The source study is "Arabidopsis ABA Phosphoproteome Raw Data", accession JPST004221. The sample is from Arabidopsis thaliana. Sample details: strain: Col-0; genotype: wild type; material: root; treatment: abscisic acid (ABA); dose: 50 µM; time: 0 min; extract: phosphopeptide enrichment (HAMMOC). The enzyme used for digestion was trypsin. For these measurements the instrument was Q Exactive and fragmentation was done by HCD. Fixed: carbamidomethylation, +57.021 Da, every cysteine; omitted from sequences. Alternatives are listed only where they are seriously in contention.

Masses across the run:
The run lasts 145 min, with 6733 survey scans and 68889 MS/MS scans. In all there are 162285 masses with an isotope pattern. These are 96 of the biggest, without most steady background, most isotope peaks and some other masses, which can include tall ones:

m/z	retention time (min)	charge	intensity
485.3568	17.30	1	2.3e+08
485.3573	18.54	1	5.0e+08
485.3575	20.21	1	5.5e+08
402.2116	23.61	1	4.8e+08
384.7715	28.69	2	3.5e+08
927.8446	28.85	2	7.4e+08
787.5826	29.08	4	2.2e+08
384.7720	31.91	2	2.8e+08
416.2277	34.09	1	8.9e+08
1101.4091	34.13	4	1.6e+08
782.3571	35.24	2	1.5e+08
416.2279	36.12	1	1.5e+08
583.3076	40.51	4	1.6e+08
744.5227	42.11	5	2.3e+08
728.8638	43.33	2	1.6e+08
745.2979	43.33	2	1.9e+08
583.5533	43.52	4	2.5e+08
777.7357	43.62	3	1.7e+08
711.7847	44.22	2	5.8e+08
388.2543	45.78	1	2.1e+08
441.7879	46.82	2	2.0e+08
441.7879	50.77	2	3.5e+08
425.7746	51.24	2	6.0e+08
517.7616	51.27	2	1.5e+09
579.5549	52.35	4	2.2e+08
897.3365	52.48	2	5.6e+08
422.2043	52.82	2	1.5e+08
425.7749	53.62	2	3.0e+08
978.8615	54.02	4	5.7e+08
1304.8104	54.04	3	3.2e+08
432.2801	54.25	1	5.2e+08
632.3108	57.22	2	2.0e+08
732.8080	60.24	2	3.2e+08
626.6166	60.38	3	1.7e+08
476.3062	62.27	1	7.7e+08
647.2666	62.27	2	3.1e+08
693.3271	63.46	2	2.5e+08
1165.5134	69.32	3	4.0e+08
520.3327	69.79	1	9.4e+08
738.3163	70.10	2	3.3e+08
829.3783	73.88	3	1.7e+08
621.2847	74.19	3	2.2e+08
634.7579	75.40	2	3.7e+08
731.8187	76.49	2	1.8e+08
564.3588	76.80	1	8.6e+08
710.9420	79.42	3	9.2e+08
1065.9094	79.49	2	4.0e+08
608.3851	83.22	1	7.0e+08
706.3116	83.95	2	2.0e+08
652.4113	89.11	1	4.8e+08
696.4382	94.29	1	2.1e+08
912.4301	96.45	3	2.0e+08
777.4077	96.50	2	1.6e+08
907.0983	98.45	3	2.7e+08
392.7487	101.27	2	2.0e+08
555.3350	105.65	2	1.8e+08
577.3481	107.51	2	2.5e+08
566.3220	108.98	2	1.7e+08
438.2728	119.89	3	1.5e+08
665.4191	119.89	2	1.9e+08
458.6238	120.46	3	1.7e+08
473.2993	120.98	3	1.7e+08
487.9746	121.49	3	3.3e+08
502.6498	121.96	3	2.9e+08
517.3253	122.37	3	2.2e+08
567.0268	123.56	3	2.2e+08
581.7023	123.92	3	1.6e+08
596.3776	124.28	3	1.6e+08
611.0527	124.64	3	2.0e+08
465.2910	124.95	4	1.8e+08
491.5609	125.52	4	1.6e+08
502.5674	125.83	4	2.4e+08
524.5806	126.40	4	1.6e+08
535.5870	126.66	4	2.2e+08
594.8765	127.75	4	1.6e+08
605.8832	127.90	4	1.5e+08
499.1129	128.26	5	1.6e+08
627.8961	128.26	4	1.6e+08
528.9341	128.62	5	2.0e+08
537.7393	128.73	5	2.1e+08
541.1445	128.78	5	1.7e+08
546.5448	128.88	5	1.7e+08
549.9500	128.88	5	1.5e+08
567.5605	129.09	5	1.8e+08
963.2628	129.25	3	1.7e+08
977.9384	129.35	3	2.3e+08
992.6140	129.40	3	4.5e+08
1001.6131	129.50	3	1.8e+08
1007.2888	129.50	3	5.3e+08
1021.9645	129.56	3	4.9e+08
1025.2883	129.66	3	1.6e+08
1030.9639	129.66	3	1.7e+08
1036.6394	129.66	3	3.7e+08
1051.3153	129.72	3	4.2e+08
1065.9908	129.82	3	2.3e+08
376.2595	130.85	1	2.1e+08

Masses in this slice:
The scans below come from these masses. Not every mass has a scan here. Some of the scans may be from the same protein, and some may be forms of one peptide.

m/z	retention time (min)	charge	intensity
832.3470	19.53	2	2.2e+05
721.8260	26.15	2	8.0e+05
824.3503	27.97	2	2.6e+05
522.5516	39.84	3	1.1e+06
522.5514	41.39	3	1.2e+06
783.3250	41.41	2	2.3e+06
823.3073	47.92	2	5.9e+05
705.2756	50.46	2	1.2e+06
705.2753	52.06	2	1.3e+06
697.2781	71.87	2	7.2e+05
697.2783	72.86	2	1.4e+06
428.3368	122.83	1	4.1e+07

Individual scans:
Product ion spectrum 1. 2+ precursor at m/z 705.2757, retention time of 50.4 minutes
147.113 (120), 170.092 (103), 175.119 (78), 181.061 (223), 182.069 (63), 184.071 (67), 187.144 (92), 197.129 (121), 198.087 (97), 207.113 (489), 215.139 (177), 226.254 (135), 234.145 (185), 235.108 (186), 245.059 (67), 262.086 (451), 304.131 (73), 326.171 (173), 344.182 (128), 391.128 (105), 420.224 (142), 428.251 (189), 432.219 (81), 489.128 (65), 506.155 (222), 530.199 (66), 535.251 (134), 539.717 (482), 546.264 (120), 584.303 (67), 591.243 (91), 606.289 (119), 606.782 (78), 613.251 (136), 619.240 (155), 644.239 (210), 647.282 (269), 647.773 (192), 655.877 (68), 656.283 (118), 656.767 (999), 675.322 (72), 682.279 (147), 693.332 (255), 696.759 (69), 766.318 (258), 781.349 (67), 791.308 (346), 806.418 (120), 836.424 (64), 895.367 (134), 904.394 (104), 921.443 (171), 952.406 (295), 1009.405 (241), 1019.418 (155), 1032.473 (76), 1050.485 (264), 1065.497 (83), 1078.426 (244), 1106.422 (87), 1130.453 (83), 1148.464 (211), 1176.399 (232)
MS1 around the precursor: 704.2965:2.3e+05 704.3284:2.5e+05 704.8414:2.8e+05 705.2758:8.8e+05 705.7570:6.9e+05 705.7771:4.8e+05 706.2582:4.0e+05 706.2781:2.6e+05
Fragment matches:
y(1)	175.119
y(4)	530.199
y(5)	644.239
y(6)	791.308
y(7)	904.394
y(8)	1019.418
y(9)	1148.464
b(2)	262.086
b(3)	391.128
b(4)	506.155
b(5)	619.240
y(4)-H3PO4	432.219
y(5)-H3PO4	546.264
y(6)-H3PO4	693.332
y(7)-H3PO4	806.418
y(8)-H3PO4	921.443
y(9)-H3PO4	1050.485
y(9)-H2O	1130.453
b(2)-CH4SO	198.087
b(2)-NH3	245.059
b(4)-NH3	489.128
a(5)	591.243
p-H3PO4²⁺	656.283
p-NH3²⁺	696.759
Candidate: NM(ox)EDIFNTSS(ph)R (confidence 0.55); else NM(ox)EDIFNTS(ph)SR (confidence 0.30); else NM(ox)EDIFNT(ph)SSR (confidence 0.10)
These differ only in where the modification sits.

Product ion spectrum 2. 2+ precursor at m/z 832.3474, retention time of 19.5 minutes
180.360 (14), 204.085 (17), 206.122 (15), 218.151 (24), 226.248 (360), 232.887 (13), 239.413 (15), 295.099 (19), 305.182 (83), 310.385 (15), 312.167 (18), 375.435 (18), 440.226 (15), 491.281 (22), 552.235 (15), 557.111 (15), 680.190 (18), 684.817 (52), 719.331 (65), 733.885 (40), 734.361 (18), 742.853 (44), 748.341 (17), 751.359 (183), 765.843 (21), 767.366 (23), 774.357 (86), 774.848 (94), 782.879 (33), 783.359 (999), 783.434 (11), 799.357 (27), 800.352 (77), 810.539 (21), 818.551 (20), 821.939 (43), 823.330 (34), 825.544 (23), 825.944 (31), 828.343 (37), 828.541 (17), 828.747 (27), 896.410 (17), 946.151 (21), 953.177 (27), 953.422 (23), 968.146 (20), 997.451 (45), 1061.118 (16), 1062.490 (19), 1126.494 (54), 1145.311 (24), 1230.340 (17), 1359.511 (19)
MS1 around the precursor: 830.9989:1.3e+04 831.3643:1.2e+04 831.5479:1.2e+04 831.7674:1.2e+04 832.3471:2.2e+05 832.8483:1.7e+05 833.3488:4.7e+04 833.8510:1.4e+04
Fragment matches:
y(2)	218.151
y(3)	305.182
y(5)	491.281
y(7)	767.366
y(8)	896.410
y(9)	997.451
y(10)	1126.494
y(12)²⁺	684.817
b(12)	1359.511
y(10)-CH4SO	1062.490
y(13)-H3PO4²⁺	719.331
b(5)-H3PO4	440.226
b(8)-H3PO4	799.357
p-H3PO4²⁺	783.359
p-CH4SO²⁺	800.352
p-H2O²⁺	823.330
Candidate: AGS(ph)NKETEM(ox)ESVSAK (confidence 0.99)

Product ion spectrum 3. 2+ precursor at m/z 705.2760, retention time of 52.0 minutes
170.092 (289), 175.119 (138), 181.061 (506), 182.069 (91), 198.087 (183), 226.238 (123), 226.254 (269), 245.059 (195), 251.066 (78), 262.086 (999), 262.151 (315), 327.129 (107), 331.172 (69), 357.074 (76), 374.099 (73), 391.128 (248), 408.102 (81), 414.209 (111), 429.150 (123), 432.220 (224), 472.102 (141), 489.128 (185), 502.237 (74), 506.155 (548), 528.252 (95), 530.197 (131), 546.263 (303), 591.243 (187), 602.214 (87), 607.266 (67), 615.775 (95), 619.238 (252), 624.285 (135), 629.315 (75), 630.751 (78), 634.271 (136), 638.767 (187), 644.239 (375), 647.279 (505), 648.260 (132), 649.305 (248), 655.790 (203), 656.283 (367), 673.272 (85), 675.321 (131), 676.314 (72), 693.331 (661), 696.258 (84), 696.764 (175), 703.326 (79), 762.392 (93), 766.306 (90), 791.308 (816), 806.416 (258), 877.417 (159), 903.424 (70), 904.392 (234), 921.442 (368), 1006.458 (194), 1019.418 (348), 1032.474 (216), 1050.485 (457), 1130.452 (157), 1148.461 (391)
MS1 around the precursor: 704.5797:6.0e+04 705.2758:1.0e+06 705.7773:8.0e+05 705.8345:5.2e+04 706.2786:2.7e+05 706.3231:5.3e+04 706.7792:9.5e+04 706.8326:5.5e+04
Fragment matches:
y(1)	175.119
y(2)	262.151
y(3)	429.150
y(4)	530.197
y(5)	644.239
y(6)	791.308
y(7)	904.392
y(8)	1019.418
y(9)	1148.461
b(2)	262.086
b(3)	391.128
b(4)	506.155
b(5)	619.238
b(6)	766.306
y(3)-H3PO4	331.172
y(4)-H3PO4	432.220
y(5)-H3PO4	546.263
y(6)-H3PO4	693.331
y(7)-H3PO4	806.416
y(8)-H3PO4	921.442
y(9)-H3PO4	1050.485
y(9)-H2O	1130.452
b(2)-CH4SO	198.087
b(2)-NH3	245.059
b(3)-CH4SO	327.129
b(3)-NH3	374.099
b(4)-NH3	489.128
b(5)-NH3	602.214
a(5)	591.243
p-H3PO4²⁺	656.283
p-CH4SO²⁺	673.272
p-NH3²⁺	696.764
Candidate: NM(ox)EDIFNTS(ph)SR (confidence 0.85); else NM(ox)EDIFNTSS(ph)R (confidence 0.15)
These differ only in where the modification sits.

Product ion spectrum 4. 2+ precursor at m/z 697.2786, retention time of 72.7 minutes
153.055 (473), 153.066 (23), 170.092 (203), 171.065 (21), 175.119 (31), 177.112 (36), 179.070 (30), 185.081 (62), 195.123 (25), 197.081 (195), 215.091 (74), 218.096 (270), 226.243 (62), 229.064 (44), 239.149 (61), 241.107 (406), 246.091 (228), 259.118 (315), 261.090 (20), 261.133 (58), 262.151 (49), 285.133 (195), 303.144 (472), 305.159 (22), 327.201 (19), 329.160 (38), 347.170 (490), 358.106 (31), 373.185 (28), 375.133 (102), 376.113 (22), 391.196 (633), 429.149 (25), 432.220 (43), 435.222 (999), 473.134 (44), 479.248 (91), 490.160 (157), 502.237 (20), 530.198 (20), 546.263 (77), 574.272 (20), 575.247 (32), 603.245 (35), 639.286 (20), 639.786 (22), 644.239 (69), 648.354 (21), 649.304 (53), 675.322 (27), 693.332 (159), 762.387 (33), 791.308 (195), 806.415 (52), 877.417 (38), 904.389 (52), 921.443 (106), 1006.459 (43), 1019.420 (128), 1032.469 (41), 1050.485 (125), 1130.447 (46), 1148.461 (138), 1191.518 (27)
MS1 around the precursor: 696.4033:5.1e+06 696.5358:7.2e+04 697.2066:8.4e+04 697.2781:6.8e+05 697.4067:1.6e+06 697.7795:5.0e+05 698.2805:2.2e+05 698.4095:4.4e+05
Relative to scan 3, the neutral mass is about 15.99 Da lighter. Shared peaks include that scan's y(2), y(3), y(4), y(5), y(6), y(7), y(8) and y(9). Moved by the same mass: that scan's b(2) to 246.091, b(3) to 375.133, b(4) to 490.160, b(5) to 603.245.
Fragment matches:
y(1)	175.119
y(2)	262.151
y(3)	429.149
y(4)	530.198
y(5)	644.239
y(6)	791.308
y(7)	904.389
y(8)	1019.420
y(9)	1148.461
b(2)	246.091
b(3)	375.133
b(4)	490.160
b(5)	603.245
y(4)-H3PO4	432.220
y(5)-H3PO4	546.263
y(6)-H3PO4	693.332
y(6)-H3PO4²⁺	347.170
y(7)-H3PO4	806.415
y(8)-H3PO4	921.443
y(9)-H3PO4	1050.485
y(9)-H2O	1130.447
b(2)-NH3	229.064
b(3)-NH3	358.106
b(4)-NH3	473.134
a(2)	218.096
a(5)	575.247
Candidate: NMEDIFNTS(ph)SR (confidence 0.90); else NMEDIFNTSS(ph)R (confidence 0.05)
These differ only in where the modification sits.

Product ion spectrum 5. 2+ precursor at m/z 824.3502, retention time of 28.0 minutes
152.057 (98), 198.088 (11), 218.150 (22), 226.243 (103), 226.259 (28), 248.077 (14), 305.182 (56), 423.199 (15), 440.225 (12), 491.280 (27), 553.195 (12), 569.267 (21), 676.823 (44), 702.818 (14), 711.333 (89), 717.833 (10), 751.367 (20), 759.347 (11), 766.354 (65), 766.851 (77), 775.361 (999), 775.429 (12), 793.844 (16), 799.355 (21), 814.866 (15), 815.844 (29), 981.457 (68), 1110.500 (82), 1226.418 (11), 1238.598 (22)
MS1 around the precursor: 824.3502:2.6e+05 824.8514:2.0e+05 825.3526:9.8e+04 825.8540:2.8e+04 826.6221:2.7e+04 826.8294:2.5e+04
Against scan 2, this peptide measures about 15.99 Da lighter. Shared peaks include scan 2's y(2), y(3) and y(5). Shifted by that mass, divided by the ion's charge: that scan's y(7) to 751.367, y(9) to 981.457, y(10) to 1110.500, y(12)²⁺ to 676.823.
Fragment matches:
y(2)	218.150
y(3)	305.182
y(5)	491.280
y(7)	751.367
y(9)	981.457
y(10)	1110.500
y(11)	1238.598
y(12)²⁺	676.823
y(13)-H3PO4²⁺	711.333
b(3)-H3PO4	198.088
b(5)-H3PO4	440.225
b(6)-H3PO4	569.267
b(8)-H3PO4	799.355
p-H3PO4²⁺	775.361
p-NH3²⁺	815.844
Candidate: AGS(ph)NKETEMESVSAK (confidence 0.99)

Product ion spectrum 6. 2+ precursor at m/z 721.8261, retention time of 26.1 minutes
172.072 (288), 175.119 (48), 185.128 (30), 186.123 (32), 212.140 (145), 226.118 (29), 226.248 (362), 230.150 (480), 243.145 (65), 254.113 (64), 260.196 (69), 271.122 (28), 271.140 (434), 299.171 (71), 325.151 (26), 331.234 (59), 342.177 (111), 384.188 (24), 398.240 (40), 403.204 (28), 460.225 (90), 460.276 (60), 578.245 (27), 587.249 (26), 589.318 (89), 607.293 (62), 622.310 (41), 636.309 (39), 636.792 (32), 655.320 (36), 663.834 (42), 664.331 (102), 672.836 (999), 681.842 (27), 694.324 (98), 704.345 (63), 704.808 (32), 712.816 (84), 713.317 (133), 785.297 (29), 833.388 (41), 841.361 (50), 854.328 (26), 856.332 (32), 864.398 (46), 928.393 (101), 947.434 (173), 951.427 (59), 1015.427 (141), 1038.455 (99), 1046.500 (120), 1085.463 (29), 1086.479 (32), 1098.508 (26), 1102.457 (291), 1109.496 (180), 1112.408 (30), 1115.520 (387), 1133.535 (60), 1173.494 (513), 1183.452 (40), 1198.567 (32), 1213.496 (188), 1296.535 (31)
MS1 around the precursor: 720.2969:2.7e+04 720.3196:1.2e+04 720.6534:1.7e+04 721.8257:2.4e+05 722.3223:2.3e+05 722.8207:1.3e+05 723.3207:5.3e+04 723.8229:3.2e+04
Fragment matches:
y(2)	260.196
y(3)	331.234
y(4)	460.276
y(5)	589.318
y(6)	704.345
y(7)	833.388
y(8)	947.434
y(9)	1046.500
y(10)	1213.496
b(2)	230.150
b(7)	854.328
b(9)	1112.408
b(10)	1183.452
b(11)	1296.535
y(10)-H3PO4	1115.520
y(11)-H3PO4²⁺	622.310
b(2)-H2O	212.140
b(3)-H3PO4	299.171
b(4)-H3PO4	398.240
b(11)-H3PO4	1198.567
p-H3PO4²⁺	672.836
p-H2O²⁺	712.816
internal AL	185.128
p-H2O²⁺+i	713.317
Candidate: TKS(ph)VNEDEEALK (confidence 0.99)

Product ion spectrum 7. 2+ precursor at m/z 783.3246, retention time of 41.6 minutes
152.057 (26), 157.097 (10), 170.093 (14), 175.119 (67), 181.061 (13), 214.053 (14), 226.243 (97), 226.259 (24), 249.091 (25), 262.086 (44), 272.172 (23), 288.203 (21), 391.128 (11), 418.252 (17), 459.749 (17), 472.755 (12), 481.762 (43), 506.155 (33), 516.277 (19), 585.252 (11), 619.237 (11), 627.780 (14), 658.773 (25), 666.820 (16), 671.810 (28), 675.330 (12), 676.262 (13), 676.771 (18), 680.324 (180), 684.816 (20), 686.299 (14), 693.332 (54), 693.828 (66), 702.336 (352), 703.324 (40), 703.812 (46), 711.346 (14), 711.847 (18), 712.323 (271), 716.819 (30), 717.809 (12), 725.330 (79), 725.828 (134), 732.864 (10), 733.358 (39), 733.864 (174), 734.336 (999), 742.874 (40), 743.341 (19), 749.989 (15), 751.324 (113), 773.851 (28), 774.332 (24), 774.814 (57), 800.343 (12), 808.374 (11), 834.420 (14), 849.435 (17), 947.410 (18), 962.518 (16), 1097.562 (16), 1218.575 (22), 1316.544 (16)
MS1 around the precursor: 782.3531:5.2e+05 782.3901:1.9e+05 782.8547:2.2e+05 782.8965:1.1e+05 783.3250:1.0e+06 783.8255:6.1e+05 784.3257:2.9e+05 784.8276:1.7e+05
Relative to scan 3, this peptide measures about 156.10 Da heavier. The peaks in common include that scan's b(2), b(3), b(4), b(5) and y(1). Moved by the same mass: scan 3's y(2) to 418.252 (y(3) here), y(3) to 585.252 (y(4) here), y(4) to 686.299 (y(5) here), y(5) to 800.343 (y(6) here), y(6) to 947.410 (y(7) here).
Fragment matches:
y(1)	175.119
y(3)	418.252
y(4)	585.252
y(5)	686.299
y(6)	800.343
y(7)	947.410
b(2)	262.086
b(3)	391.128
b(4)	506.155
b(5)	619.237
y(7)-H3PO4	849.435
y(8)-H3PO4	962.518
y(8)-H3PO4²⁺	481.762
p-H3PO4²⁺	734.336
p-CH4SO²⁺	751.324
p-NH3²⁺	774.814
Candidate: NM(ox)EDIFNTS(ph)SRR (confidence 0.85); else NM(ox)EDIFNTSS(ph)RR (confidence 0.10); else NM(ox)EDIFNT(ph)SSRR (confidence 0.05)
These differ only in where the modification sits.

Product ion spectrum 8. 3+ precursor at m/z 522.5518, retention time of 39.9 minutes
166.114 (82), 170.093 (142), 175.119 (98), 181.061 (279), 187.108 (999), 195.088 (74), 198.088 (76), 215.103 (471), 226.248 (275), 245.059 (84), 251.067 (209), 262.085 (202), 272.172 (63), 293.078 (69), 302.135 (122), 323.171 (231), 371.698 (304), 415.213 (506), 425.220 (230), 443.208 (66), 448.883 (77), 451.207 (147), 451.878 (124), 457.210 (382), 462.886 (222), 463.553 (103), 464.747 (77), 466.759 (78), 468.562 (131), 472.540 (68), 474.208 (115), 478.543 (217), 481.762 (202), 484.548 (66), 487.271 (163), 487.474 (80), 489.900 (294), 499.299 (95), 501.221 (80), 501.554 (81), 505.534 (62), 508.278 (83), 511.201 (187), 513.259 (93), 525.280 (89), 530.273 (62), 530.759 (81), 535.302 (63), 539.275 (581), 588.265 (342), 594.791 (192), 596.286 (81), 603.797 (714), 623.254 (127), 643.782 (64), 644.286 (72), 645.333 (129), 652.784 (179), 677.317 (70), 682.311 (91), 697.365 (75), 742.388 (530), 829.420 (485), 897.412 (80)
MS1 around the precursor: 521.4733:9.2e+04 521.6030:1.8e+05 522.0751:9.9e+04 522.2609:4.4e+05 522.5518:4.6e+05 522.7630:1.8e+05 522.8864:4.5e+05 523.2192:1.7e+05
Fragment matches:
y(1)	175.119
y(2)²⁺	166.114
y(7)²⁺	474.208
y(9)²⁺	588.265
y(10)²⁺	652.784
b(2)	262.085
y(4)-H3PO4	487.271
y(7)-H3PO4²⁺	425.220
y(8)-H3PO4²⁺	481.762
y(9)-H3PO4²⁺	539.275
y(10)-H3PO4²⁺	603.797
y(10)-H2O²⁺	643.782
y(11)-H3PO4²⁺	677.317
b(2)-CH4SO	198.088
b(2)-NH3	245.059
p-CH4SO³⁺	501.221
p-CH4SO³⁺+i	501.554
y(10)-H2O²⁺+i	644.286
Candidate: NM(ox)EDIFNTSS(ph)RR (confidence 0.50); else NM(ox)EDIFNTS(ph)SRR (confidence 0.40); else NM(ox)EDIFNT(ph)SSRR (confidence 0.10)
These differ only in where the modification sits.

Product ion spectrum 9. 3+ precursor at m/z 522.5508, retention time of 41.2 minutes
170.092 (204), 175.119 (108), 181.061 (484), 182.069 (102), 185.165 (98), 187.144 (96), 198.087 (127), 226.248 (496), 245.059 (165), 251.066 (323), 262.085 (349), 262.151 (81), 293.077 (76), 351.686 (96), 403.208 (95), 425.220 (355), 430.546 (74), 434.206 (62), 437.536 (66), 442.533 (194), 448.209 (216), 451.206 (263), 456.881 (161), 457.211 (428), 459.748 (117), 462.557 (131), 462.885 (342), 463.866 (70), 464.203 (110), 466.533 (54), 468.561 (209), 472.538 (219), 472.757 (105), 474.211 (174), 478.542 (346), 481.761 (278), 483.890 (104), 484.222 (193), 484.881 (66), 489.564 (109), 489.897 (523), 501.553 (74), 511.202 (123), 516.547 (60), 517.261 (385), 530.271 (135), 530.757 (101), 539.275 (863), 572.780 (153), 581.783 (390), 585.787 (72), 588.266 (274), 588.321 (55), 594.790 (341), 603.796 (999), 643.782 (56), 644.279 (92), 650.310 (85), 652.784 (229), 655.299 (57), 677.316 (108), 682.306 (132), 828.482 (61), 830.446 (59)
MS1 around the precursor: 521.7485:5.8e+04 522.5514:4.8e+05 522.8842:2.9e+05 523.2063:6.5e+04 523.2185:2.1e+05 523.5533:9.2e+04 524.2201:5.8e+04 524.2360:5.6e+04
Fragment matches:
y(1)	175.119
y(7)²⁺	474.211
y(8)²⁺	530.757
y(9)²⁺	588.266
y(10)²⁺	652.784
b(2)	262.085
y(5)-H3PO4	588.321
y(6)-H3PO4²⁺	351.686
y(7)-H3PO4²⁺	425.220
y(8)-H3PO4²⁺	481.761
y(9)-H3PO4²⁺	539.275
y(10)-H3PO4²⁺	603.796
y(10)-H2O²⁺	643.782
y(10)-NH3²⁺	644.279
y(11)-H3PO4²⁺	677.316
b(2)-CH4SO	198.087
b(2)-NH3	245.059
p-H3PO4³⁺	489.897
p-H2O³⁺	516.547
Candidate: NM(ox)EDIFNTS(ph)SRR (confidence 0.40); else NM(ox)EDIFNTSS(ph)RR (confidence 0.40); else NM(ox)EDIFNT(ph)SSRR (confidence 0.20)
These differ only in where the modification sits.

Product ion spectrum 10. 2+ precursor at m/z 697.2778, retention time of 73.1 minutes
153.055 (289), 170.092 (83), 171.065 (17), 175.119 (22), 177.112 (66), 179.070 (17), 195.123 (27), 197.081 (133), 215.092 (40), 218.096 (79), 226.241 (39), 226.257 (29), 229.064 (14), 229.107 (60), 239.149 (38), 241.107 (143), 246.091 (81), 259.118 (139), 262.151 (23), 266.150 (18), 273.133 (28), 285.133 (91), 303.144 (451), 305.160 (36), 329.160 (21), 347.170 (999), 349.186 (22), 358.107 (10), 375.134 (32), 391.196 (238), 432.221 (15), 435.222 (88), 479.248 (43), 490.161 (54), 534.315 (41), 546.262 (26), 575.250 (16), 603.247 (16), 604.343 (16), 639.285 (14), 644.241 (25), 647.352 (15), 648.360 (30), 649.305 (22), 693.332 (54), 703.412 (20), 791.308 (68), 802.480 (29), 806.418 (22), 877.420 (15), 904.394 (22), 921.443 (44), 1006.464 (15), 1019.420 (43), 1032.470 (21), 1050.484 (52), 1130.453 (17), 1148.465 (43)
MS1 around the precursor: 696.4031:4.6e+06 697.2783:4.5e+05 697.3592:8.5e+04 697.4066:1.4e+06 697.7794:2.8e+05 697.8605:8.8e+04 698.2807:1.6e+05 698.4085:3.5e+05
The same precursor as scan 4 and at about the same time. A modification may sit on another residue here, which would move the fragments between the two sites. Recurring here: that scan's b(5), y(1), y(2), y(5), y(6), y(7), y(8) and y(9).
Fragment matches:
y(1)	175.119
y(2)	262.151
y(3)	349.186
y(5)	644.241
y(6)	791.308
y(7)	904.394
y(8)	1019.420
y(9)	1148.465
b(2)	246.091
b(3)	375.134
b(4)	490.161
b(5)	603.247
y(4)-H3PO4	432.221
y(5)-H3PO4	546.262
y(6)-H3PO4	693.332
y(6)-H3PO4²⁺	347.170
y(7)-H3PO4	806.418
y(8)-H3PO4	921.443
y(9)-H3PO4	1050.484
y(9)-H2O	1130.453
b(2)-NH3	229.064
b(3)-NH3	358.107
a(2)	218.096
a(5)	575.250
Candidate: NMEDIFNT(ph)SSR (confidence 0.75); else NMEDIFNTS(ph)SR (confidence 0.20)
These differ only in where the modification sits.

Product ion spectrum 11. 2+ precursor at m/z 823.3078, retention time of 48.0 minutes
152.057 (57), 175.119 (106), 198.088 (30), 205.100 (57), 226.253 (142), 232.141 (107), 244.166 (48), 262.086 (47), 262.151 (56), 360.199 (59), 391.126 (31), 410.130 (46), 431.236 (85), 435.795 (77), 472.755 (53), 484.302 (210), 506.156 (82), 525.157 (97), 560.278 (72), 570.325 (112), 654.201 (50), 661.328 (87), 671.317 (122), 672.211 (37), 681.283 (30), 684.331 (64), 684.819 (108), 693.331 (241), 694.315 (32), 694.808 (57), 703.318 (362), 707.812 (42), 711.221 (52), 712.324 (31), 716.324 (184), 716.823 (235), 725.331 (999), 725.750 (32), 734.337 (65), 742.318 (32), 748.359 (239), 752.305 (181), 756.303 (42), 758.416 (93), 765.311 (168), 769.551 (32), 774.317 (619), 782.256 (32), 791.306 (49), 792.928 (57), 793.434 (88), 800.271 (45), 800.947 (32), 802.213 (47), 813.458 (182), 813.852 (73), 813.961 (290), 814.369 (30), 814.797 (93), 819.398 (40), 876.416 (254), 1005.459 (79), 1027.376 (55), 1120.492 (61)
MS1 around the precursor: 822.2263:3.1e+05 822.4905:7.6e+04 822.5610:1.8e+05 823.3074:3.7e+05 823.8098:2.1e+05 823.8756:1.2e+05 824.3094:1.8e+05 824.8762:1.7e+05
Fragment matches:
y(1)	175.119
y(7)	1027.376
b(2)	262.086
b(3)	391.126
b(4)	506.156
b(2)-CH4SO	198.088
p-H3PO4²⁺	774.317
p-CH4SO²⁺	791.306
p-NH3²⁺	814.797
Candidate: NM(ox)EDIFNTS(ph)S(ph)RR (confidence 0.50); else NM(ox)EDIFNT(ph)SS(ph)RR (confidence 0.20); else NM(ox)EDIFNT(ph)S(ph)SRR (confidence 0.15)
These differ only in where the modification sits.

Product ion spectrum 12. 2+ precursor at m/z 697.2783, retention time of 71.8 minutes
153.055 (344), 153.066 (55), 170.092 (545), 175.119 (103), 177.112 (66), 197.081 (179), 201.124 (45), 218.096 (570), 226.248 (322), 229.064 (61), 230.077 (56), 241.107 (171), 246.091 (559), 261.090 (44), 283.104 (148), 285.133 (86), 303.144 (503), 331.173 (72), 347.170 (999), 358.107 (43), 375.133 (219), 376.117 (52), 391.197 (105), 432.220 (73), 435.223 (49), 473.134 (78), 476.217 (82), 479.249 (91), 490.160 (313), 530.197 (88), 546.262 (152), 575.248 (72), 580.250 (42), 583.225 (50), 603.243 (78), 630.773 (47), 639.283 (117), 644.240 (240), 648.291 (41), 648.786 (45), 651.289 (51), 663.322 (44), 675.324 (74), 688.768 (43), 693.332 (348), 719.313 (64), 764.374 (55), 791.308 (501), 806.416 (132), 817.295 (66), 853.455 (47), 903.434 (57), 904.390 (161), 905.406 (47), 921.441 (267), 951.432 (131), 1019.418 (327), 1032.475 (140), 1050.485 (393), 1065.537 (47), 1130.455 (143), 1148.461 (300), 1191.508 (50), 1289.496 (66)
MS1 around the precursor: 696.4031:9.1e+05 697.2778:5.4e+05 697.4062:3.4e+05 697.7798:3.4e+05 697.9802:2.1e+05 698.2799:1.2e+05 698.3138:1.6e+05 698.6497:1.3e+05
Same precursor as scan 4. A modification may sit on another residue here, which would move the fragments between the two sites. Shared peaks include scan 4's b(5), y(1), y(4), y(5), y(6), y(7), y(8) and y(9).
Fragment matches:
y(1)	175.119
y(4)	530.197
y(5)	644.240
y(6)	791.308
y(7)	904.390
y(8)	1019.418
y(9)	1148.461
b(2)	246.091
b(3)	375.133
b(4)	490.160
b(5)	603.243
y(3)-H3PO4	331.173
y(4)-H3PO4	432.220
y(5)-H3PO4	546.262
y(6)-H3PO4	693.332
y(6)-H3PO4²⁺	347.170
y(7)-H3PO4	806.416
y(8)-H3PO4	921.441
y(9)-H3PO4	1050.485
y(9)-H2O	1130.455
b(2)-NH3	229.064
b(3)-NH3	358.107
b(4)-NH3	473.134
a(2)	218.096
a(5)	575.248
p-H3PO4²⁺	648.291
p-NH3²⁺	688.768
internal ME	261.090
internal MED	376.117
Candidate: NMEDIFNTSS(ph)R (confidence 0.65); else NMEDIFNTS(ph)SR (confidence 0.30)
These differ only in where the modification sits.

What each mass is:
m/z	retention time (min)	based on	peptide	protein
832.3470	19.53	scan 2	AGS(ph)NKETEM(ox)ESVSAK	ABCG35
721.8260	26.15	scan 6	TKS(ph)VNEDEEALK	ABCG35
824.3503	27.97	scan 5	AGS(ph)NKETEMESVSAK	ABCG35
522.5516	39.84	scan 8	NM(ox)EDIFNTSS(ph)RR (site uncertain)	ABCG35
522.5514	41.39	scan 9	NM(ox)EDIFNTS(ph)SRR (site uncertain)	ABCG35
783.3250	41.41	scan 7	NM(ox)EDIFNTS(ph)SRR (site uncertain)	ABCG35
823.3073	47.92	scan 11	NM(ox)EDIFNTS(ph)S(ph)RR (site uncertain)	ABCG35
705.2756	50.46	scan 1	NM(ox)EDIFNTSS(ph)R (site uncertain)	ABCG35
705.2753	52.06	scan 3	NM(ox)EDIFNTS(ph)SR (site uncertain)	ABCG35
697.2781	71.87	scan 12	NMEDIFNTSS(ph)R (site uncertain)	ABCG35
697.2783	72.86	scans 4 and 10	NMEDIFNTS(ph)SR (site uncertain)	ABCG35
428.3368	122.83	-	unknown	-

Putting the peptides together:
- Scans 1, 2, 3, 4, 5, 6, 7, 8, 9, 10, 11 and 12: 4 peptides of ABC transporter G family member 35 (ABCG35, Q7PC86). These scans cover residues 29-52 and 814-828 of its 1442 residues.